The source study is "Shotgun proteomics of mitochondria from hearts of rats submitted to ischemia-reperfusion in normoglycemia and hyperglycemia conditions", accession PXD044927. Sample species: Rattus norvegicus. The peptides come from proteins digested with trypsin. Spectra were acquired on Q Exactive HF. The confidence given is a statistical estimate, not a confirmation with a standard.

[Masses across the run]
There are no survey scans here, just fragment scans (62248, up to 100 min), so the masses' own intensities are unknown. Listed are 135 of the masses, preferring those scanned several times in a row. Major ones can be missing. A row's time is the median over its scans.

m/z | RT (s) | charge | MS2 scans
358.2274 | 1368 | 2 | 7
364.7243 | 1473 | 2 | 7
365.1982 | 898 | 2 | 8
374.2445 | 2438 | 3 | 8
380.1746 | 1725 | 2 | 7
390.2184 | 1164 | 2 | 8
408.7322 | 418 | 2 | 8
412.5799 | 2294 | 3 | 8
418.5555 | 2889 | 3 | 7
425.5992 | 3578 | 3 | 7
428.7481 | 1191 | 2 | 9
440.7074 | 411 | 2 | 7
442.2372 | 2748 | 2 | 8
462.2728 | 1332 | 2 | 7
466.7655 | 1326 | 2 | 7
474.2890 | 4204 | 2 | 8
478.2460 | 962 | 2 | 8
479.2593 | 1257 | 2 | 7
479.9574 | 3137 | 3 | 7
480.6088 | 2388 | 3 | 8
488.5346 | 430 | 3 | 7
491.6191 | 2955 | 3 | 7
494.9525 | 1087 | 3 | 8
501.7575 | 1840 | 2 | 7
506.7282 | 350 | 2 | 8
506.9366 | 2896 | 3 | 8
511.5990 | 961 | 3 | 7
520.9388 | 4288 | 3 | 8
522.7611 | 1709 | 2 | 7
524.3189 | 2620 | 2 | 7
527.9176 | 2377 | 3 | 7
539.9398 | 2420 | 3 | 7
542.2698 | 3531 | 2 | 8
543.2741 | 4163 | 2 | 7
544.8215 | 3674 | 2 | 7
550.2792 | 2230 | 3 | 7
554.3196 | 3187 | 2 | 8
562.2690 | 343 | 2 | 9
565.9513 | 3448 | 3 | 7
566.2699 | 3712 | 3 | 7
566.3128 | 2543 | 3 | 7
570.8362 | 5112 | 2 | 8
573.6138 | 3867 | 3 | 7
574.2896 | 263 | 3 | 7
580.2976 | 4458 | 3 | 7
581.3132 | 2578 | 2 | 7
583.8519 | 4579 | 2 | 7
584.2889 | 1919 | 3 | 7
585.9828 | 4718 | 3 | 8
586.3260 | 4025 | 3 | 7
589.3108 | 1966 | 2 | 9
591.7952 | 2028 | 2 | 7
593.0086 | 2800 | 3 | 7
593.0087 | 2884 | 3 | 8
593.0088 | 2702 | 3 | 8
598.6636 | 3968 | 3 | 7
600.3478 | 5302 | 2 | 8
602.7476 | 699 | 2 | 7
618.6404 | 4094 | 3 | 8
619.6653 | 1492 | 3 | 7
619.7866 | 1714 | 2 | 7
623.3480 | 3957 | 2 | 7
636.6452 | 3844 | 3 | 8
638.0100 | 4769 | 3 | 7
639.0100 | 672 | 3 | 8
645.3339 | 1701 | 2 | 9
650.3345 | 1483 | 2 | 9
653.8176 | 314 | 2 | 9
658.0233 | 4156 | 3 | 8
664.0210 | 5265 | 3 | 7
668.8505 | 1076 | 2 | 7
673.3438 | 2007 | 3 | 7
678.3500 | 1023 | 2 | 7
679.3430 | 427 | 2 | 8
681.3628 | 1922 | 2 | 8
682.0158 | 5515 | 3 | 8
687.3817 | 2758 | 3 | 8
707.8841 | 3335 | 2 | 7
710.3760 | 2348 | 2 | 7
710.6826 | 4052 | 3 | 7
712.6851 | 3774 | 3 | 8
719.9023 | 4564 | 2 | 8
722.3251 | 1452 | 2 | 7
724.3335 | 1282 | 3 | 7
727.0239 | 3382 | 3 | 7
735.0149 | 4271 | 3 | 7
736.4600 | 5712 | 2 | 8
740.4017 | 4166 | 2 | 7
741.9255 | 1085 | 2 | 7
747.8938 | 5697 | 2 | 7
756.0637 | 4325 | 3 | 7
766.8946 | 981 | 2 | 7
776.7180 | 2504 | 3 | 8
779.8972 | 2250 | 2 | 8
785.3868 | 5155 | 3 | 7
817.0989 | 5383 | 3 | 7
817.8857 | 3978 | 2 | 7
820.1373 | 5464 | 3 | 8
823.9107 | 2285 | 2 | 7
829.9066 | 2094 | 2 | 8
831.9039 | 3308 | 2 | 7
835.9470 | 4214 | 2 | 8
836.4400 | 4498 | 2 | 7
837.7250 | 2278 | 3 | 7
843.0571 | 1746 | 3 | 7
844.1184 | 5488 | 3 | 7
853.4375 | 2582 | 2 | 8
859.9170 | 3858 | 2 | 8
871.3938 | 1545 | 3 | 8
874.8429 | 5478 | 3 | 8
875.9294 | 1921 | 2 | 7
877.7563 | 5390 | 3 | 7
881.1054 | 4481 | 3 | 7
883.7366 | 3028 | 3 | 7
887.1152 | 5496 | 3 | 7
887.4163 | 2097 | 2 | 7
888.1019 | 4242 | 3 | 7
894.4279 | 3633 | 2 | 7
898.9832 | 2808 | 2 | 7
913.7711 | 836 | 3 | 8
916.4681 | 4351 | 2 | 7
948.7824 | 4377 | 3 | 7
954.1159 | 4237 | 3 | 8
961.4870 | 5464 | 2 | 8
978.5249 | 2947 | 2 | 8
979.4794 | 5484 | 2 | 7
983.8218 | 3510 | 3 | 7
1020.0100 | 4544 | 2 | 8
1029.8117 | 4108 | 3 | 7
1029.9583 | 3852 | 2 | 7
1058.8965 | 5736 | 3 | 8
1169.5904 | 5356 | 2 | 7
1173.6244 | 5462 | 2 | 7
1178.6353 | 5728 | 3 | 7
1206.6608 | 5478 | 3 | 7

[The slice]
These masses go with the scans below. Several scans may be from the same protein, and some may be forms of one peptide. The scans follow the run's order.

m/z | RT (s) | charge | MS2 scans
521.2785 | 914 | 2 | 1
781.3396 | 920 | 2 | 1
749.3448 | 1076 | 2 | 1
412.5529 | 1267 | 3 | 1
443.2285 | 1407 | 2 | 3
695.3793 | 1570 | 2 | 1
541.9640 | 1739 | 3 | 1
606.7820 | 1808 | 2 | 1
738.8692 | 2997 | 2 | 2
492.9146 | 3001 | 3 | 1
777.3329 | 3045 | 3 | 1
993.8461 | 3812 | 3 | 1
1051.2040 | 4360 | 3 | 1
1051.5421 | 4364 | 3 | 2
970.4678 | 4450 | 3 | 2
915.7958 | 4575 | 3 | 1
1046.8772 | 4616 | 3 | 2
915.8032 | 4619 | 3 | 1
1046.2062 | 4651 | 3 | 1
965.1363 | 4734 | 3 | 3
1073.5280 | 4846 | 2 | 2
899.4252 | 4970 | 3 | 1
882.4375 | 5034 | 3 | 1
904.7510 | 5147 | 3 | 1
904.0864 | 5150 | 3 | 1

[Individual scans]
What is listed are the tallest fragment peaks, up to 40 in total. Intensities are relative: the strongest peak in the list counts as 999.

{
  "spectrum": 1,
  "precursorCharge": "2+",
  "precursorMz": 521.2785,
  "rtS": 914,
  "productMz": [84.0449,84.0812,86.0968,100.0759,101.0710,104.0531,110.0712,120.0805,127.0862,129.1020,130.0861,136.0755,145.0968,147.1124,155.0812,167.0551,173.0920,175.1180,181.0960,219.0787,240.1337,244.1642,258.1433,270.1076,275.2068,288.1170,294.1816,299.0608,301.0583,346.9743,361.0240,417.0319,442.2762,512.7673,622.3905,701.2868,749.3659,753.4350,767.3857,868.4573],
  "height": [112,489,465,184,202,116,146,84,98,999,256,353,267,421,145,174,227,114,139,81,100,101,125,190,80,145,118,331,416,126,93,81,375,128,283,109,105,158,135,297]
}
Peak identities: {"147.1124": "y1 +K", "442.2762": "b4", "767.3857": "b6 +PC[Nethylmaleimide]", "129.1020": "y1-H2O", "130.0861": "y1-NH3", "258.1433": "y2-NH3", "749.3659": "b6-H2O", "512.7673": "prec-NH3++", "84.0449": "imm. Q-NH3", "84.0812": "imm. K-NH3", "86.0968": "imm. L/I", "101.0710": "imm. Q"}
Matches:
1. RTIAPC[Nethylmaleimide]QK 90%
Protein: Stress-70 protein, mitochondrial (Hspa9, P48721)

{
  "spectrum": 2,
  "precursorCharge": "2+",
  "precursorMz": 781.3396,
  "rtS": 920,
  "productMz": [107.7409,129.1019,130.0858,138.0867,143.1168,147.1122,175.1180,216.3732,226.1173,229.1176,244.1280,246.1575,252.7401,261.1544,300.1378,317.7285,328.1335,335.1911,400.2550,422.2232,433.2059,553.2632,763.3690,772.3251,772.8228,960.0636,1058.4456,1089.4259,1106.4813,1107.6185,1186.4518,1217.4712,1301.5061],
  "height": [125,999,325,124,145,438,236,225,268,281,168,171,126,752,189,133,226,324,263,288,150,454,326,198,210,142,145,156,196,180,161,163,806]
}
Peak identities: {"147.1122": "y1 +K", "261.1544": "y2 +N", "433.2059": "y4 +GD", "1106.4813": "y10", "328.1335": "b2 +VC[Nethylmaleimide]", "1058.4456": "b8", "1301.5061": "b11 +AGD", "129.1019": "y1-H2O", "130.0858": "y1-NH3", "244.1280": "y2-NH3", "300.1378": "a2", "772.3251": "prec-H2O++", "772.8228": "prec-NH3++"}
Matches:
1. VC[Nethylmaleimide]QGEREMAGDNK 99%
Protein: Stress-70 protein, mitochondrial (Hspa9, P48721)

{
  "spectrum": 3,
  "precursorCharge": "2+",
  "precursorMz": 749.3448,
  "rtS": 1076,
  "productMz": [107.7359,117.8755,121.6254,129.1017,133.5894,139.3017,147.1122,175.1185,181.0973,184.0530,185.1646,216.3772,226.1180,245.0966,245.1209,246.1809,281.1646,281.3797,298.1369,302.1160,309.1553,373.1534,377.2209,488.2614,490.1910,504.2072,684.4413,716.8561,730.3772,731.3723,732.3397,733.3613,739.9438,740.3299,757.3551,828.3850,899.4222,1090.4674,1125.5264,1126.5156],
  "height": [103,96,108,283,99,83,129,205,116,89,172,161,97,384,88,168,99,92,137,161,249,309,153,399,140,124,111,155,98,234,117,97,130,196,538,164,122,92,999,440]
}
Peak identities: {"175.1185": "y1 +R", "488.2614": "y6", "757.3551": "y9 +PGD", "828.3850": "y10 +A", "899.4222": "y11 +A", "1125.5264": "y13 +PE", "245.0966": "b2 +M[Oxidation]P", "302.1160": "b3 +G", "373.1534": "b4 +A", "181.0973": "b2-CH4SO", "309.1553": "b4-CH4SO", "740.3299": "prec-H2O++", "226.1180": "internal PGA", "298.1369": "internal APE"}
Matches:
1. M[Oxidation]PGAPEAAPGDGAGAGR 98%
Protein: Rho-associated protein kinase 2 (Rock2, A0A8I6A7C5)

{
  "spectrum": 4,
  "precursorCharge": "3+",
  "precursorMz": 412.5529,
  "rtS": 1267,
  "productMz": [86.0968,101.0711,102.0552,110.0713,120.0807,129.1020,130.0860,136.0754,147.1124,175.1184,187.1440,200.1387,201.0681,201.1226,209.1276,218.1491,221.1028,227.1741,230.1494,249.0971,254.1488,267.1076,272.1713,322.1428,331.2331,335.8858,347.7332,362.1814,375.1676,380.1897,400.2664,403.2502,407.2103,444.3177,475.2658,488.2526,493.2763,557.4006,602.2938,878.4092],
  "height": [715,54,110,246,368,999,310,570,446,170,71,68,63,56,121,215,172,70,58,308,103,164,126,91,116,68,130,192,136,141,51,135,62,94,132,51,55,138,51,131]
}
Peak identities: {"147.1124": "y1 +K", "375.1676": "y2 +C[Nethylmaleimide]", "488.2526": "y3 +L", "602.2938": "y4 +N", "878.4092": "y6 +FE", "230.1494": "b2 +KT", "129.1020": "y1-H2O", "130.0860": "y1-NH3", "86.0968": "imm. L/I", "102.0552": "imm. E", "120.0807": "imm. F"}
Matches:
1. KTKFENLC[Nethylmaleimide]K 99%
Protein: Heat shock protein HSP 90-alpha (Hsp90aa1, P82995)

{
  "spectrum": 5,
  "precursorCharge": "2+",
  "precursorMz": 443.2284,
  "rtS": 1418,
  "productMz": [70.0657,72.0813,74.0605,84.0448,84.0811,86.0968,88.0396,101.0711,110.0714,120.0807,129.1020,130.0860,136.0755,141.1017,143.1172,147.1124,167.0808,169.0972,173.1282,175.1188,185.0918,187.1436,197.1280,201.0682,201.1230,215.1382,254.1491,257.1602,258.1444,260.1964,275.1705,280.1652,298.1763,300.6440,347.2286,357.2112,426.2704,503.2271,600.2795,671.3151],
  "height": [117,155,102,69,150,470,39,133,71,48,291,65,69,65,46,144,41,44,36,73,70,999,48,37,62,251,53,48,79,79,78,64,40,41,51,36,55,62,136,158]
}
Peak identities: {"147.1124": "y1 +K", "275.1705": "y2 +Q", "503.2271": "y3 +C[Nethylmaleimide]", "600.2795": "y4 +P", "300.6440": "y4++", "671.3151": "y5 +A", "215.1382": "b2 +TI", "129.1020": "y1-H2O", "130.0860": "y1-NH3", "257.1602": "y2-H2O", "258.1444": "y2-NH3", "197.1280": "b2-H2O", "74.0605": "a1", "187.1436": "a2", "141.1017": "internal AP-CO", "169.0972": "internal AP", "70.0657": "imm. P", "84.0448": "imm. Q-NH3", "84.0811": "imm. K-NH3", "86.0968": "imm. L/I", "101.0711": "imm. Q"}
Matches:
1. TIAPC[Nethylmaleimide]QK 99%
Protein: Stress-70 protein, mitochondrial (Hspa9, P48721)

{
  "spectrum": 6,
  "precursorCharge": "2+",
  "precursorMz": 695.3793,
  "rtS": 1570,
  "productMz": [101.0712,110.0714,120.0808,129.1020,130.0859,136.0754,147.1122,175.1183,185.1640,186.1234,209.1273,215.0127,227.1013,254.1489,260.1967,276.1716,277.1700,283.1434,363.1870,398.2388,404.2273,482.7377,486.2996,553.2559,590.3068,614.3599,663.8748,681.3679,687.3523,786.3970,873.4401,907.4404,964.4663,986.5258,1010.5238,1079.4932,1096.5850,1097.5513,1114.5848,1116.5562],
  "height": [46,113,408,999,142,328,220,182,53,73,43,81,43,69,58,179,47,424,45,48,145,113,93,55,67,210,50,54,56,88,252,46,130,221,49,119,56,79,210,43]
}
Peak identities: {"175.1183": "y1 +R", "486.2996": "y4 +PTI", "614.3599": "y5 +Q", "786.3970": "y7 +GD", "873.4401": "y8 +S", "986.5258": "y9 +L", "1114.5848": "y10 +Q", "276.1716": "b2 +FK", "404.2273": "b3 +Q", "1096.5850": "y10-H2O", "1097.5513": "y10-NH3", "101.0712": "imm. Q", "120.0808": "imm. F"}
Matches:
1. FKQLSGDQPTIR 99%
Protein: Calcineurin B homologous protein 3 (Tesc, A0ABK0LJW1)

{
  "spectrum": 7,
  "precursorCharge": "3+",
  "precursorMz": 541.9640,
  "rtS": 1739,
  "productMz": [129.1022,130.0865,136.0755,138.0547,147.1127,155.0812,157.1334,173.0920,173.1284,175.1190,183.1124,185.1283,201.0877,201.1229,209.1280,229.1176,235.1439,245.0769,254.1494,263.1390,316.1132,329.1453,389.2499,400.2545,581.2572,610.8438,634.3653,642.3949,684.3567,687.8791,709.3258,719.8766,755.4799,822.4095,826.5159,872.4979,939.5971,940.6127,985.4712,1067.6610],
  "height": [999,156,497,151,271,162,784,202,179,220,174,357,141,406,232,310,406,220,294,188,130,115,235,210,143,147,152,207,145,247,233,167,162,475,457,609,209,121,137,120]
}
Peak identities: -
Matches: no confident match

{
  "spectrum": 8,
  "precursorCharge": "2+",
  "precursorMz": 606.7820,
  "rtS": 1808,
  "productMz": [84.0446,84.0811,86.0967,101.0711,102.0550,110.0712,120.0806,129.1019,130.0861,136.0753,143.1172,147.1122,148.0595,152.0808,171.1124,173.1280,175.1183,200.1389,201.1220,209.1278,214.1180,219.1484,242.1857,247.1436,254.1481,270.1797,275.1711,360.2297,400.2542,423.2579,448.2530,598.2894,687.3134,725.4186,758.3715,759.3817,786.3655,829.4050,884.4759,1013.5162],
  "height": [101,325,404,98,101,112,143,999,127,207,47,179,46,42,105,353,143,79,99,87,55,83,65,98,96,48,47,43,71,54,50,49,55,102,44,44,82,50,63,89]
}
Peak identities: -
Matches: unassigned

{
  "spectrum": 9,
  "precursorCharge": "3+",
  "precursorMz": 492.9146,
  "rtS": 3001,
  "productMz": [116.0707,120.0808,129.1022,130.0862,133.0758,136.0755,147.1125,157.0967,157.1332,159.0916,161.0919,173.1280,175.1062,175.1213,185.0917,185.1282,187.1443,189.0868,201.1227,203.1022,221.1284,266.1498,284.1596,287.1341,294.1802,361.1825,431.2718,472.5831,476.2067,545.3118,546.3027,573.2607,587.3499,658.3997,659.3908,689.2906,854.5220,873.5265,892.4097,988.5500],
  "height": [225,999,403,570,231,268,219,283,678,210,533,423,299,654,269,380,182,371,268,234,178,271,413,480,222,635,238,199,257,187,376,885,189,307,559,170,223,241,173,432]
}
Peak identities: {"175.1213": "y1 +R", "361.1825": "y3 +GE", "476.2067": "y4 +D", "573.2607": "y5 +P", "287.1341": "y5++", "892.4097": "y8 +AFT", "203.1022": "b2 +TT", "185.0917": "b2-H2O", "175.1062": "a2", "266.1498": "internal PSV-H2O", "284.1596": "internal PSV", "120.0808": "imm. F"}
Matches:
1. TTPSVVAFTPDGER 90%
Protein: Stress-70 protein, mitochondrial (Hspa9, P48721)

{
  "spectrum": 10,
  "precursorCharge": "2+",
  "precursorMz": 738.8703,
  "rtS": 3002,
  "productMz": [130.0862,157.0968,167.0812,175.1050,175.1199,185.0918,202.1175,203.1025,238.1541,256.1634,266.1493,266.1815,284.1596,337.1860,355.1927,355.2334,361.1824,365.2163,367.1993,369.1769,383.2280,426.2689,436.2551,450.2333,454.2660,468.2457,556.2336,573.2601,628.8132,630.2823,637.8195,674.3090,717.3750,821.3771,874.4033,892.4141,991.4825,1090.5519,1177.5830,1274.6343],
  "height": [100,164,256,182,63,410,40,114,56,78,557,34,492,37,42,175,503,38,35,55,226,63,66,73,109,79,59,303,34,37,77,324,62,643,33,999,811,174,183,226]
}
Same neutral mass as scan 9, at another charge and at about the same time. The peaks in common include scan 9's b2, y1, y3, y5 and y8.
Peak identities: {"175.1199": "y1 +R", "361.1824": "y3 +GE", "573.2601": "y5 +PD", "674.3090": "y6 +T", "821.3771": "y7 +F", "892.4141": "y8 +A", "991.4825": "y9 +V", "1090.5519": "y10 +V", "1177.5830": "y11 +S", "1274.6343": "y12 +P", "637.8195": "y12++", "203.1025": "b2 +TT", "556.2336": "y5-NH3", "874.4033": "y8-H2O", "628.8132": "y12-H2O++", "185.0918": "b2-H2O", "369.1769": "b4-H2O", "468.2457": "b5-H2O", "175.1050": "a2", "266.1493": "internal PSV-H2O", "284.1596": "internal PSV", "383.2280": "internal PSVV", "454.2660": "internal PSVVA"}
Matches:
1. TTPSVVAFTPDGER 99%
Protein: Stress-70 protein, mitochondrial (Hspa9, P48721)

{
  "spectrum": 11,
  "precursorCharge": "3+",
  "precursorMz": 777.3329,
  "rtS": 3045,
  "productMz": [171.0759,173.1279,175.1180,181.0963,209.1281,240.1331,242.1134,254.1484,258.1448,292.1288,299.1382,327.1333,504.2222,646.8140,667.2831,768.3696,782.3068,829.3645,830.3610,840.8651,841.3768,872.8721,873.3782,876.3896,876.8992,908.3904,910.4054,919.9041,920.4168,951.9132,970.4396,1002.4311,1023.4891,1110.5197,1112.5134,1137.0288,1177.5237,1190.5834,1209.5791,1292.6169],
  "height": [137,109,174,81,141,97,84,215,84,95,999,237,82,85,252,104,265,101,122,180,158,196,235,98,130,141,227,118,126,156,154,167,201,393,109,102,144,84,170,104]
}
Peak identities: {"175.1180": "y1 +R", "504.2222": "y3 +C[Nethylmaleimide]T", "667.2831": "y4 +Y", "782.3068": "y5 +D", "910.4054": "y6 +K", "1023.4891": "y7 +L", "1110.5197": "y8 +S", "1209.5791": "y9 +V", "829.3645": "y13++", "872.8721": "y14++ +S", "908.3904": "y15++ +A", "951.9132": "y16++ +S", "1002.4311": "y17++ +T", "327.1333": "b2 +YY", "1292.6169": "y10-CH4SO", "876.3896": "y15-CH4SO++", "919.9041": "y16-CH4SO++", "970.4396": "y17-CH4SO++", "299.1382": "a2", "873.3782": "y14++ isotope", "876.8992": "y15-CH4SO++ isotope"}
Matches:
1. YYTSASGDEM[Oxidation]VSLKDYC[Nethylmaleimide]TR 90%
Protein: Heat shock protein HSP 90-alpha (Hsp90aa1, P82995)

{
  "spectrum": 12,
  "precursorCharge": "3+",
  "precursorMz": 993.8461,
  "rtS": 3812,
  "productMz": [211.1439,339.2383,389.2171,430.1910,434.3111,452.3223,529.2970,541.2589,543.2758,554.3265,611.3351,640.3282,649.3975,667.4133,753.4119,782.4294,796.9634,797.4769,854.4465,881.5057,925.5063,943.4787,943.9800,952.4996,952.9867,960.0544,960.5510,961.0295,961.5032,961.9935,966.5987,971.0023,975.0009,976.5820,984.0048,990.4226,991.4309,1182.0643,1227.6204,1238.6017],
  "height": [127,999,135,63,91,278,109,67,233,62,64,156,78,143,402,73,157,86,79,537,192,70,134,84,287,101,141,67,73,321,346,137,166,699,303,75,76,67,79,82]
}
Peak identities: {"529.2970": "y5", "854.4465": "y8 +PVE", "1227.6204": "y11 +PEF", "943.4787": "y17++", "1182.0643": "y21++", "1238.6017": "y22++ +L", "389.2171": "b3 +IFQ", "640.3282": "y6-H2O", "943.9800": "y17++ isotope"}
Matches:
1. IFQILYANEGESKKEPEFPVEPVGEK picked at isotope +2 90%
Protein: Rho-associated protein kinase 2 (Rock2, A0A8I6A7C5)

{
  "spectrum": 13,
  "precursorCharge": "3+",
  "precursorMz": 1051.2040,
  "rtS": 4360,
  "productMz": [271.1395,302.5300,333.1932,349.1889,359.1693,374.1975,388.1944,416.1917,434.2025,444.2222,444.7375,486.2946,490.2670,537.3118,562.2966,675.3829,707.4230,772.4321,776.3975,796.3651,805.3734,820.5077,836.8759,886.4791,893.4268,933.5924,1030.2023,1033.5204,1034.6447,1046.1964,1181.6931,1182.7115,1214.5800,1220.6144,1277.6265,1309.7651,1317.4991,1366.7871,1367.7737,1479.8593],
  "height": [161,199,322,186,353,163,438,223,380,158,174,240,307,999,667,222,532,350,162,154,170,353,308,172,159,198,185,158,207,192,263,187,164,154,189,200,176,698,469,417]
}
Peak identities: {"537.3118": "y5", "707.4230": "y7 +GI", "820.5077": "y8 +I", "933.5924": "y9 +L", "1034.6447": "y10 +T", "1181.6931": "y11 +F", "1309.7651": "y12 +Q", "1366.7871": "y13 +G", "1479.8593": "y14 +L", "1317.4991": "b11", "836.8759": "b14++ +NKL", "893.4268": "b15++ +L", "675.3829": "y13-NH3++", "1214.5800": "b21-NH3++", "434.2025": "internal GQFT", "490.2670": "internal QFTL"}
Matches:
1. VC[Nethylmaleimide]QGEREM[Oxidation]AGDNKLLGQFTLIGIPPAPR 90%
Protein: Stress-70 protein, mitochondrial (Hspa9, P48721)

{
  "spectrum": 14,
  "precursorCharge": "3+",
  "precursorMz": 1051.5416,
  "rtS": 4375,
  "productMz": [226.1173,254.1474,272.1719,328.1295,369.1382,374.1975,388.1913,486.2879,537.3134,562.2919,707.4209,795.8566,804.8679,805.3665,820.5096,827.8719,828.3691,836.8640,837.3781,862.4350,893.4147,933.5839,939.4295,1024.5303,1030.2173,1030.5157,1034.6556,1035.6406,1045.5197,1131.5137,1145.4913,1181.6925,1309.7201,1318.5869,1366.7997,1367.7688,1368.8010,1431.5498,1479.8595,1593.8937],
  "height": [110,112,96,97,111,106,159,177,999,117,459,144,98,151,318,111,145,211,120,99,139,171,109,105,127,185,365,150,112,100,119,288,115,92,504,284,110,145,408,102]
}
Peak identities: {"272.1719": "y2 +PR", "537.3134": "y5 +PPA", "707.4209": "y7 +GI", "820.5096": "y8 +I", "933.5839": "y9 +L", "1034.6556": "y10 +T", "1181.6925": "y11 +F", "1366.7997": "y13 +GQ", "1479.8595": "y14 +L", "328.1295": "b2 +VC[Nethylmaleimide]", "1145.4913": "b9", "1431.5498": "b12 +GDN", "836.8640": "b14++ +KL", "893.4147": "b15++ +L", "827.8719": "b14-H2O++", "828.3691": "b14-NH3++", "1045.5197": "prec-NH3+++"}
Matches:
1. VC[Nethylmaleimide]QGEREM[Oxidation]AGDNKLLGQFTLIGIPPAPR picked at isotope +1 90%
Protein: Stress-70 protein, mitochondrial (Hspa9, P48721)

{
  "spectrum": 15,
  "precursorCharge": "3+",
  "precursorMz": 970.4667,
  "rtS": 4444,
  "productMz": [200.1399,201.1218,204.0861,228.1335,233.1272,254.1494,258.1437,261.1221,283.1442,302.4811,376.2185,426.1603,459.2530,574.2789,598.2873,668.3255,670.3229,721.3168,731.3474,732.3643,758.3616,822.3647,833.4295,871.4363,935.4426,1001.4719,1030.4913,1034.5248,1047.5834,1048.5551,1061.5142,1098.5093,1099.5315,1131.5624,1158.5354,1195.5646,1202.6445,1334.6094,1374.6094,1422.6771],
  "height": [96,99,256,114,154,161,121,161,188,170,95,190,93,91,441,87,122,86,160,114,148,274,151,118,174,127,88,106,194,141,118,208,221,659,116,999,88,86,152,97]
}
Peak identities: {"459.2530": "y5", "574.2789": "y6 +D", "721.3168": "y7 +M[Oxidation]", "822.3647": "y8 +T", "935.4426": "y9 +L", "1098.5093": "y10 +Y", "1195.5646": "y11 +P", "598.2873": "y11++", "1422.6771": "y13 +NL", "200.1399": "b2 +AK", "670.3229": "b5 +C[Nethylmaleimide]EL", "1030.4913": "b9", "1158.5354": "b10 +Q", "1374.6094": "b12 +TD", "758.3616": "y8-CH4SO", "1131.5624": "y11-CH4SO", "201.1218": "internal LS", "228.1335": "internal VQ", "233.1272": "internal PY-CO", "261.1221": "internal PY"}
Matches:
1. AKC[Nethylmaleimide]ELSSSVQTDINLPYLTM[Oxidation]DASGPK 99%
Protein: Stress-70 protein, mitochondrial (Hspa9, P48721)

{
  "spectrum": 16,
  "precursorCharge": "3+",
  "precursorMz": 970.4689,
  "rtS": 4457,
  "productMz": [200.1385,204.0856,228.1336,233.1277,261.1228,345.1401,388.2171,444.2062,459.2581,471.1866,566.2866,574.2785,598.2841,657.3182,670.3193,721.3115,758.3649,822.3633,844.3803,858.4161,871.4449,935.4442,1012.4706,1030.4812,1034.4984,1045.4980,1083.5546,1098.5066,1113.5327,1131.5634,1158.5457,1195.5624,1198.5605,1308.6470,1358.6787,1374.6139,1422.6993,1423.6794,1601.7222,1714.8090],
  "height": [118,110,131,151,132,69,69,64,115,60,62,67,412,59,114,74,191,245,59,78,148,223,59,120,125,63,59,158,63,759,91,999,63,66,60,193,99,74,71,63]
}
The same precursor as scan 15 and at about the same time. Recurring here: that scan's y6, y7, y8, y9, y10, y11, y11++ and y13.
Peak identities: {"388.2171": "y4", "459.2581": "y5 +A", "574.2785": "y6 +D", "721.3115": "y7 +M[Oxidation]", "822.3633": "y8 +T", "935.4442": "y9 +L", "1098.5066": "y10 +Y", "1195.5624": "y11 +P", "598.2841": "y11++", "1308.6470": "y12 +L", "1422.6993": "y13 +N", "200.1385": "b2 +AK", "670.3193": "b5 +C[Nethylmaleimide]EL", "844.3803": "b7 +SS", "1030.4812": "b9 +SV", "1158.5457": "b10 +Q", "1374.6139": "b12 +TD", "1714.8090": "b15 +INL", "657.3182": "y7-CH4SO", "758.3649": "y8-CH4SO", "871.4449": "y9-CH4SO", "1131.5634": "y11-CH4SO", "566.2866": "y11-CH4SO++", "1012.4706": "b9-H2O", "228.1336": "internal VQ", "233.1277": "internal PY-CO", "261.1228": "internal PY", "345.1401": "internal QTD", "444.2062": "internal VQTD", "471.1866": "internal C[Nethylmaleimide]EL"}
Matches:
1. AKC[Nethylmaleimide]ELSSSVQTDINLPYLTM[Oxidation]DASGPK 99%
Protein: Stress-70 protein, mitochondrial (Hspa9, P48721)

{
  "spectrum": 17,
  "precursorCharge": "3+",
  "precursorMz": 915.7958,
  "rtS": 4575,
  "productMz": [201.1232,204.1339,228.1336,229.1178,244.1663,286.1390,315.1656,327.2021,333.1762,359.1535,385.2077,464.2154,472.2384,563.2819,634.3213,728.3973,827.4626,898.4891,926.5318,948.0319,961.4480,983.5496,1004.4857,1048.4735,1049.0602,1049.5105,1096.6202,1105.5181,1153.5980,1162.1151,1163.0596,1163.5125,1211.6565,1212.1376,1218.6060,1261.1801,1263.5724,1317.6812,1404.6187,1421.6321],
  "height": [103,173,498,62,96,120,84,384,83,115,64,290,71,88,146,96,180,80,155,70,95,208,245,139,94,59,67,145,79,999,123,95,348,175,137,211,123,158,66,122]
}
Peak identities: {"204.1339": "y2 +GK", "333.1762": "y3 +E", "464.2154": "y4 +M", "563.2819": "y5 +V", "634.3213": "y6 +A", "961.4480": "y8 +C[Nethylmaleimide]V", "1048.4735": "y9 +S", "1263.5724": "y11 +TN", "1421.6321": "y13 +GT", "359.1535": "b4", "472.2384": "b5 +I", "728.3973": "b8 +KGA", "827.4626": "b9 +V", "926.5318": "b10 +V", "983.5496": "b11 +G", "1096.6202": "b12 +I", "1211.6565": "b13 +D", "315.1656": "y3-H2O", "1404.6187": "y13-NH3", "228.1336": "internal GAV", "286.1390": "internal GID", "327.2021": "internal GAVV", "385.2077": "internal VGID"}
Matches:
1. ASEAIKGAVVGIDLGTTNSC[Nethylmaleimide]VAVMEGK 99%
Protein: Stress-70 protein, mitochondrial (Hspa9, P48721)

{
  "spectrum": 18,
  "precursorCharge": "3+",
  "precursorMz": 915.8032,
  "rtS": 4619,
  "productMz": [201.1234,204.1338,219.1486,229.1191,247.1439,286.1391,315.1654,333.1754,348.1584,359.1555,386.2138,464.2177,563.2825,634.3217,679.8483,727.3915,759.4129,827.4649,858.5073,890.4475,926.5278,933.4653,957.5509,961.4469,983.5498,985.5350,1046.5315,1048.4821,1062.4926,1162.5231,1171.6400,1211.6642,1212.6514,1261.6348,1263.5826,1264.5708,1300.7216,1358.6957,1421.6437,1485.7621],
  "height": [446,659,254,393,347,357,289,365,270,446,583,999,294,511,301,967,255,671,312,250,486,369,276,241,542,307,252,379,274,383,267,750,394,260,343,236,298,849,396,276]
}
Same precursor as scan 17. Recurring here: that scan's y3, y4, y5, y6, y8, y9, y11 and y13.
Peak identities: {"204.1338": "y2 +GK", "333.1754": "y3 +E", "464.2177": "y4 +M", "563.2825": "y5 +V", "634.3217": "y6 +A", "961.4469": "y8 +C[Nethylmaleimide]V", "1048.4821": "y9 +S", "1162.5231": "y10 +N", "1263.5826": "y11 +T", "1421.6437": "y13 +GT", "359.1555": "b4", "827.4649": "b9", "926.5278": "b10 +V", "983.5498": "b11 +G", "1211.6642": "b13 +ID", "315.1654": "y3-H2O", "201.1234": "internal ID-CO", "229.1191": "internal ID", "286.1391": "internal GID"}
Matches:
1. ASEAIKGAVVGIDLGTTNSC[Nethylmaleimide]VAVMEGK 99%
Protein: Stress-70 protein, mitochondrial (Hspa9, P48721)

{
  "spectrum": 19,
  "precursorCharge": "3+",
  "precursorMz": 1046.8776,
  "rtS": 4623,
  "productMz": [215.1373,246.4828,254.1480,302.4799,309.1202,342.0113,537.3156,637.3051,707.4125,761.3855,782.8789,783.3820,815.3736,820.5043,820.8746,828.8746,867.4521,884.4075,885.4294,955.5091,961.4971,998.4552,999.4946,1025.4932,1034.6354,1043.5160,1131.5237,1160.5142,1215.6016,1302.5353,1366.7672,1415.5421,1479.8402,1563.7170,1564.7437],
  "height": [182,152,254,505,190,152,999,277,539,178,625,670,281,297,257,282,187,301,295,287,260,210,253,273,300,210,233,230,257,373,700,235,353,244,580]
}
Peak identities: {"537.3156": "y5", "707.4125": "y7 +GI", "820.5043": "y8 +I", "1034.6354": "y10 +TL", "1366.7672": "y13 +GQF", "1479.8402": "y14 +L", "1415.5421": "b12", "828.8746": "b14++ +KL", "885.4294": "b15++ +L"}
Matches:
1. VC[Nethylmaleimide]QGEREMAGDNKLLGQFTLIGIPPAPR picked at isotope +3 90%
Protein: Stress-70 protein, mitochondrial (Hspa9, P48721)

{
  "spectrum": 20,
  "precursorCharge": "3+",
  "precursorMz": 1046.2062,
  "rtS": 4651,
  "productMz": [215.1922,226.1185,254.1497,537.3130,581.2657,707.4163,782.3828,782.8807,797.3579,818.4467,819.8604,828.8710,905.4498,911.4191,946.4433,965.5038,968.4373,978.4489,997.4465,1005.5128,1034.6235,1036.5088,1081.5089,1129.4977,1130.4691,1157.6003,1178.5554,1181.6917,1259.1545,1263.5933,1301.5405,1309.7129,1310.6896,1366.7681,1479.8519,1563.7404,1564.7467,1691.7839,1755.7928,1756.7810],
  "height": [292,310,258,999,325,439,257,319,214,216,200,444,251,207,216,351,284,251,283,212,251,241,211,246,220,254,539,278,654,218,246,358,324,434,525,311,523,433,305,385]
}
Peak identities: {"537.3130": "y5", "707.4163": "y7 +GI", "1034.6235": "y10 +TLI", "1181.6917": "y11 +F", "1366.7681": "y13 +GQ", "1479.8519": "y14 +L", "1129.4977": "b9", "1301.5405": "b11 +GD", "828.8710": "b14++ +NKL", "819.8604": "b14-H2O++"}
Matches:
1. VC[Nethylmaleimide]QGEREMAGDNKLLGQFTLIGIPPAPR picked at isotope +1 75%
2. VC[Nethylmaleimide]QGEREMAGDN[Deamidated]KLLGQFTLIGIPPAPR 5%
3. VC[Nethylmaleimide]Q[Deamidated]GEREMAGDNKLLGQFTLIGIPPAPR 5%
The extra dalton could be deamidation or an isotope peak.
Protein: Stress-70 protein, mitochondrial (Hspa9, P48721)

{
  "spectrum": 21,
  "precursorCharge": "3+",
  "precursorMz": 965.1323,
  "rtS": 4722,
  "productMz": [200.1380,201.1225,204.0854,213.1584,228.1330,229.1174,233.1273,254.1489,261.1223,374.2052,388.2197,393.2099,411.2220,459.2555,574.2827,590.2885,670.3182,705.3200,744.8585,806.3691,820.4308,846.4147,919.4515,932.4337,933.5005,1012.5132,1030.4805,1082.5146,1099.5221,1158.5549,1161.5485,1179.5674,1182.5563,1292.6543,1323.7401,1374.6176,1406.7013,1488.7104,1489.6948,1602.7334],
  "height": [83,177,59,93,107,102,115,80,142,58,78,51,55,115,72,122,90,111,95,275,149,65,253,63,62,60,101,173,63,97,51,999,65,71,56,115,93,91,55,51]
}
Against scan 15, this peptide measures about 16.00 Da lighter. Shared peaks include scan 15's b2, b5, b9, b10, b12, y5 and y6. Moved by the same mass: that scan's y7 to 705.3200, y8 to 806.3691, y9 to 919.4515, y10 to 1082.5146, y11 to 1179.5674.
Peak identities: {"388.2197": "y4", "459.2555": "y5 +A", "574.2827": "y6 +D", "705.3200": "y7 +M", "806.3691": "y8 +T", "919.4515": "y9 +L", "1082.5146": "y10 +Y", "1179.5674": "y11 +P", "590.2885": "y11++", "1292.6543": "y12 +L", "1406.7013": "y13 +N", "200.1380": "b2 +AK", "670.3182": "b5 +C[Nethylmaleimide]EL", "1030.4805": "b9", "1158.5549": "b10 +Q", "1374.6176": "b12 +TD", "1161.5485": "y11-H2O", "201.1225": "internal LS", "228.1330": "internal VQ", "229.1174": "internal DI", "233.1273": "internal PY-CO", "261.1223": "internal PY", "374.2052": "internal LPY"}
Matches:
1. AKC[Nethylmaleimide]ELSSSVQTDINLPYLTMDASGPK 99%
Protein: Stress-70 protein, mitochondrial (Hspa9, P48721)

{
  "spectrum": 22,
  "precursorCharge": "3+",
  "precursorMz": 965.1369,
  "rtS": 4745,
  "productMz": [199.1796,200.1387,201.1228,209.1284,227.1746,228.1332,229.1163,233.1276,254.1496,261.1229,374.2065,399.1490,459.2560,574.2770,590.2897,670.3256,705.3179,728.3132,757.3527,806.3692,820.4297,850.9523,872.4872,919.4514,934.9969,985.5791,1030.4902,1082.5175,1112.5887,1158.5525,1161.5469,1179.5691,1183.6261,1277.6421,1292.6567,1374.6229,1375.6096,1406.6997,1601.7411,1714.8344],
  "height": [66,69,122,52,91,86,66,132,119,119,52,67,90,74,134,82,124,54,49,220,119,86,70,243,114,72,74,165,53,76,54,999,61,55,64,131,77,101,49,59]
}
The same precursor as scan 21 and at about the same time. The peaks in common include that scan's y7, y8, y9, y10, y11, y11++, y12 and y13.
Peak identities: {"459.2560": "y5", "574.2770": "y6 +D", "705.3179": "y7 +M", "806.3692": "y8 +T", "919.4514": "y9 +L", "1082.5175": "y10 +Y", "1179.5691": "y11 +P", "590.2897": "y11++", "1292.6567": "y12 +L", "1406.6997": "y13 +N", "200.1387": "b2 +AK", "670.3256": "b5 +C[Nethylmaleimide]EL", "757.3527": "b6 +S", "1030.4902": "b9 +SSV", "1158.5525": "b10 +Q", "1374.6229": "b12 +TD", "1601.7411": "b14 +IN", "1714.8344": "b15 +L", "1161.5469": "y11-H2O", "201.1228": "internal LS", "228.1332": "internal VQ", "229.1163": "internal DI", "233.1276": "internal PY-CO", "261.1229": "internal PY", "374.2065": "internal LPY"}
Matches:
1. AKC[Nethylmaleimide]ELSSSVQTDINLPYLTMDASGPK 99%
Protein: Stress-70 protein, mitochondrial (Hspa9, P48721)

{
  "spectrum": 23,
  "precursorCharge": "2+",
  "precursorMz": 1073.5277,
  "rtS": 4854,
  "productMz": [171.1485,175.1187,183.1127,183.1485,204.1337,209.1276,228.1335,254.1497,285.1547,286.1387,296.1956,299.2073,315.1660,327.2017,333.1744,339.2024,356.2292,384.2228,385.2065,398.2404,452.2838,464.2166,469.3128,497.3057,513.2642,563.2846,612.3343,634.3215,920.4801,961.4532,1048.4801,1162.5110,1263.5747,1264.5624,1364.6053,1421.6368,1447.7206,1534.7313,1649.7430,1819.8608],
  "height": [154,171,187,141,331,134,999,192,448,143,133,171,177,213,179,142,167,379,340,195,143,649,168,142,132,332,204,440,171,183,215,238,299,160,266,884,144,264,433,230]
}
Compared with scan 17, the neutral mass is about 599.32 Da lighter. The peaks in common include scan 17's y3, y4, y5, y6, y8, y9, y11 and y13. Moved by the same mass: scan 17's b9 to 228.1335 (b3 here), b10 to 327.2017 (b4 here), b11 to 384.2228 (b5 here), b12 to 497.3057 (b6 here), b13 to 612.3343 (b7 here).
Peak identities: {"204.1337": "y2 +GK", "333.1744": "y3 +E", "464.2166": "y4 +M", "563.2846": "y5 +V", "634.3215": "y6 +A", "961.4532": "y8 +C[Nethylmaleimide]V", "1048.4801": "y9 +S", "1162.5110": "y10 +N", "1263.5747": "y11 +T", "1364.6053": "y12 +T", "1421.6368": "y13 +G", "1534.7313": "y14 +L", "1649.7430": "y15 +D", "1819.8608": "y17 +GI", "228.1335": "b3 +GAV", "327.2017": "b4 +V", "384.2228": "b5 +G", "497.3057": "b6 +I", "612.3343": "b7 +D", "315.1660": "y3-H2O", "299.2073": "a4", "356.2292": "a5", "469.3128": "a6", "286.1387": "internal GID", "385.2065": "internal VGID"}
Matches:
1. GAVVGIDLGTTNSC[Nethylmaleimide]VAVMEGK 99%
Protein: Stress-70 protein, mitochondrial (Hspa9, P48721)

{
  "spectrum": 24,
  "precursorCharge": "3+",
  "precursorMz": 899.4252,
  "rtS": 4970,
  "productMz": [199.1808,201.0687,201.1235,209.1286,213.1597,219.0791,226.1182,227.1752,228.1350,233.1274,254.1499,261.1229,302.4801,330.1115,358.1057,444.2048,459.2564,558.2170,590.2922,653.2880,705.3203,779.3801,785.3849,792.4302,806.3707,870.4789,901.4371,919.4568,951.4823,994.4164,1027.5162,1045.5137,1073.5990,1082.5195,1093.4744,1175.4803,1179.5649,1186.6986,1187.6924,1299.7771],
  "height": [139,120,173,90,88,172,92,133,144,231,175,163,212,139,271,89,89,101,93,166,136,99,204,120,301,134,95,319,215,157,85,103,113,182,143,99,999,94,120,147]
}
Peak identities: {"459.2564": "y5", "705.3203": "y7 +MD", "806.3707": "y8 +T", "919.4568": "y9 +L", "1082.5195": "y10 +Y", "1179.5649": "y11 +P", "590.2922": "y11++", "358.1057": "b2 +C[Nethylmaleimide]E", "558.2170": "b4 +LS", "1175.4803": "b10", "901.4371": "y9-H2O", "201.0687": "a1", "330.1115": "a2", "201.1235": "internal LS", "228.1350": "internal VQ", "233.1274": "internal PY-CO", "261.1229": "internal PY", "444.2048": "internal VQTD"}
Matches:
1. C[Nethylmaleimide]ELSSSVQTDINLPYLTMDASGPK picked at isotope +2 60%
2. C[Nethylmaleimide]ELSSSVQTDIN[Deamidated]LPYLTMDASGPK picked at isotope +1 30%
The extra dalton could be deamidation or an isotope peak.
Protein: Stress-70 protein, mitochondrial (Hspa9, P48721)

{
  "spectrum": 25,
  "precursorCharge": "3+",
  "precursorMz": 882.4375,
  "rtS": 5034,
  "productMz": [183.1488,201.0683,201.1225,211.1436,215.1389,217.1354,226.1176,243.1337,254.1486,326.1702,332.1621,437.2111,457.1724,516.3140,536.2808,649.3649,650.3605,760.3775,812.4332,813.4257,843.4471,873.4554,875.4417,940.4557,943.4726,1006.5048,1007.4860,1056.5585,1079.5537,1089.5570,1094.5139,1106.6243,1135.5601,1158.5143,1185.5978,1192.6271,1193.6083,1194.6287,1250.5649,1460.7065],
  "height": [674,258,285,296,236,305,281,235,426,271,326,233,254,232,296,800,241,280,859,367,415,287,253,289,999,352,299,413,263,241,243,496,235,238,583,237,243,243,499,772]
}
Peak identities: {"516.3140": "y4", "843.4471": "y6 +C[Nethylmaleimide]V", "1006.5048": "y7 +Y", "1135.5601": "y8 +E", "1250.5649": "y9 +D", "1460.7065": "y11 +PI", "437.2111": "b4", "536.2808": "b5 +V", "649.3649": "b6 +I", "812.4332": "b7 +Y", "943.4726": "b8 +M", "1056.5585": "b9 +I", "1185.5978": "b10 +E", "183.1488": "internal PI-CO", "211.1436": "internal PI", "215.1389": "internal LE-CO", "243.1337": "internal LE", "326.1702": "internal PID"}
Matches:
1. HGLEVIYMIEPIDEYC[Nethylmaleimide]VQQLK 99%
Protein: Heat shock protein HSP 90-alpha (Hsp90aa1, P82995)

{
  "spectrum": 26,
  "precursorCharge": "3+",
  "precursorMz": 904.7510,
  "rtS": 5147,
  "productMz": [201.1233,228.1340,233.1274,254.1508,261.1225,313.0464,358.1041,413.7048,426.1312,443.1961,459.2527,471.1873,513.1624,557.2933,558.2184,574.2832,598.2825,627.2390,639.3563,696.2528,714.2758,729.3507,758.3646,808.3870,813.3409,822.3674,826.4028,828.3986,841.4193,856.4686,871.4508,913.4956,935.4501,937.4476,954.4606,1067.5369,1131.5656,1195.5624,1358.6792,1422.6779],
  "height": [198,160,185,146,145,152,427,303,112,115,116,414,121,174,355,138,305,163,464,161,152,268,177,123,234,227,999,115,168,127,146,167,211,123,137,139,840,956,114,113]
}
Peak identities: {"459.2527": "y5", "574.2832": "y6 +D", "822.3674": "y8 +TM[Oxidation]", "935.4501": "y9 +L", "1195.5624": "y11 +PY", "598.2825": "y11++", "1422.6779": "y13 +NL", "828.3986": "y23+++", "358.1041": "b2 +C[Nethylmaleimide]E", "471.1873": "b3 +L", "558.2184": "b4 +S", "758.3646": "y8-CH4SO", "871.4508": "y9-CH4SO", "1131.5656": "y11-CH4SO", "1358.6792": "y13-CH4SO", "627.2390": "b5-H2O", "714.2758": "b6-H2O", "813.3409": "b7-H2O", "443.1961": "a3"}
Matches:
1. C[Nethylmaleimide]ELSSSVQ[Deamidated]TDINLPYLTM[Oxidation]DASGPK picked at isotope +1 45%
2. C[Nethylmaleimide]ELSSSVQTDIN[Deamidated]LPYLTM[Oxidation]DASGPK picked at isotope +1 25%
3. C[Nethylmaleimide]ELSSSVQTDINLPYLTM[Oxidation]DASGPK picked at isotope +2 20%
The extra dalton could be deamidation or an isotope peak.
Protein: Stress-70 protein, mitochondrial (Hspa9, P48721)

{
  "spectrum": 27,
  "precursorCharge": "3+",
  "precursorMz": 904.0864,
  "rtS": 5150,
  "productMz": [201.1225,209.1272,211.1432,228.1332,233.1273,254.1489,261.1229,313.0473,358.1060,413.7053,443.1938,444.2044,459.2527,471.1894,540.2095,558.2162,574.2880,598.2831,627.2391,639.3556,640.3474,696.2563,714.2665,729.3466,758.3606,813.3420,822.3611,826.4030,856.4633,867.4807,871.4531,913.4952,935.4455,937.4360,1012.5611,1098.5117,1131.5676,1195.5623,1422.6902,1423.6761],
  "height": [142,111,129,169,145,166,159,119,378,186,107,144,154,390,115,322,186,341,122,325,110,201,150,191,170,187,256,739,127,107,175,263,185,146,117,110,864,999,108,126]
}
Against scan 15, the neutral mass is about 199.14 Da lighter. Shared peaks include scan 15's y5, y6, y8, y9, y10, y11, y11++ and y13. Moved by the same mass: scan 15's b5 to 471.1894 (b3 here).
Peak identities: {"459.2527": "y5", "574.2880": "y6 +D", "822.3611": "y8 +TM[Oxidation]", "935.4455": "y9 +L", "1098.5117": "y10 +Y", "1195.5623": "y11 +P", "598.2831": "y11++", "1422.6902": "y13 +NL", "358.1060": "b2 +C[Nethylmaleimide]E", "471.1894": "b3 +L", "558.2162": "b4 +S", "758.3606": "y8-CH4SO", "871.4531": "y9-CH4SO", "1131.5676": "y11-CH4SO", "540.2095": "b4-H2O", "627.2391": "b5-H2O", "714.2665": "b6-H2O", "813.3420": "b7-H2O", "443.1938": "a3", "201.1225": "internal LS", "211.1432": "internal LP", "228.1332": "internal VQ", "233.1273": "internal PY-CO", "261.1229": "internal PY", "444.2044": "internal VQTD"}
Matches:
1. C[Nethylmaleimide]ELSSSVQTDINLPYLTM[Oxidation]DASGPK 90%
Protein: Stress-70 protein, mitochondrial (Hspa9, P48721)

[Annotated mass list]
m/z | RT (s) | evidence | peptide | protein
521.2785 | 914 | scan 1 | RTIAPC[Nethylmaleimide]QK | Hspa9
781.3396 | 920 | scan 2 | VC[Nethylmaleimide]QGEREMAGDNK | Hspa9
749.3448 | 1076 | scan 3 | M[Oxidation]PGAPEAAPGDGAGAGR | Rock2
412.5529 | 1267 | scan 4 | KTKFENLC[Nethylmaleimide]K | Hsp90aa1
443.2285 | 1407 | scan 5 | TIAPC[Nethylmaleimide]QK | Hspa9
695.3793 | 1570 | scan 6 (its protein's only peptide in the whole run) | FKQLSGDQPTIR | Tesc (rests on one peptide)
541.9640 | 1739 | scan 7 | unknown | -
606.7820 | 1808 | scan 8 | unknown | -
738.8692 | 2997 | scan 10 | TTPSVVAFTPDGER | Hspa9
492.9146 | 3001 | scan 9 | TTPSVVAFTPDGER | Hspa9
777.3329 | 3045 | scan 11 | YYTSASGDEM[Oxidation]VSLKDYC[Nethylmaleimide]TR | Hsp90aa1
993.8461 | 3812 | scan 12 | IFQILYANEGESKKEPEFPVEPVGEK picked at isotope +2 | Rock2
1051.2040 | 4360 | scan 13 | VC[Nethylmaleimide]QGEREM[Oxidation]AGDNKLLGQFTLIGIPPAPR | Hspa9
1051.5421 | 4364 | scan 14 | VC[Nethylmaleimide]QGEREM[Oxidation]AGDNKLLGQFTLIGIPPAPR picked at isotope +1 | Hspa9
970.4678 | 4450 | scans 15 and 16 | AKC[Nethylmaleimide]ELSSSVQTDINLPYLTM[Oxidation]DASGPK | Hspa9
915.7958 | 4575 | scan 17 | ASEAIKGAVVGIDLGTTNSC[Nethylmaleimide]VAVMEGK | Hspa9
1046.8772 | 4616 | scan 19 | VC[Nethylmaleimide]QGEREMAGDNKLLGQFTLIGIPPAPR picked at isotope +3 | Hspa9
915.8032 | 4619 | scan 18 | ASEAIKGAVVGIDLGTTNSC[Nethylmaleimide]VAVMEGK | Hspa9
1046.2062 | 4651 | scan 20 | VC[Nethylmaleimide]QGEREMAGDNKLLGQFTLIGIPPAPR picked at isotope +1 (uncertain) | Hspa9
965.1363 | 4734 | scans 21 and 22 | AKC[Nethylmaleimide]ELSSSVQTDINLPYLTMDASGPK | Hspa9
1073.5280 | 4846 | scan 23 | GAVVGIDLGTTNSC[Nethylmaleimide]VAVMEGK | Hspa9
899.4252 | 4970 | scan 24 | C[Nethylmaleimide]ELSSSVQTDINLPYLTMDASGPK picked at isotope +2 (uncertain) | Hspa9
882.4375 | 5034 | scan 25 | HGLEVIYMIEPIDEYC[Nethylmaleimide]VQQLK | Hsp90aa1
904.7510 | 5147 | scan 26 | C[Nethylmaleimide]ELSSSVQ[Deamidated]TDINLPYLTM[Oxidation]DASGPK picked at isotope +1 (uncertain) | Hspa9
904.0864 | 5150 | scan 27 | C[Nethylmaleimide]ELSSSVQTDINLPYLTM[Oxidation]DASGPK | Hspa9

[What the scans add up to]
- Scans 1, 2, 5, 9, 10, 13, 14, 15, 16, 17, 18, 19, 20, 21, 22, 23, 24, 26 and 27: 9 peptides of Stress-70 protein, mitochondrial (Hspa9, P48721). These scans cover residues 47-73, 86-99, 315-340, 361-368 and 486-513 of its 679 residues.
- Scans 3 and 12: 2 peptides of Rho-associated protein kinase 2 (Rock2, A0A8I6A7C5). These scans cover residues 10-26 and 1284-1309 of its 1473 residues.
- Scans 4, 11 and 25: 3 peptides of Heat shock protein HSP 90-alpha (Hsp90aa1, P82995). These scans cover residues 466-484, 515-535 and 566-574 of its 733 residues.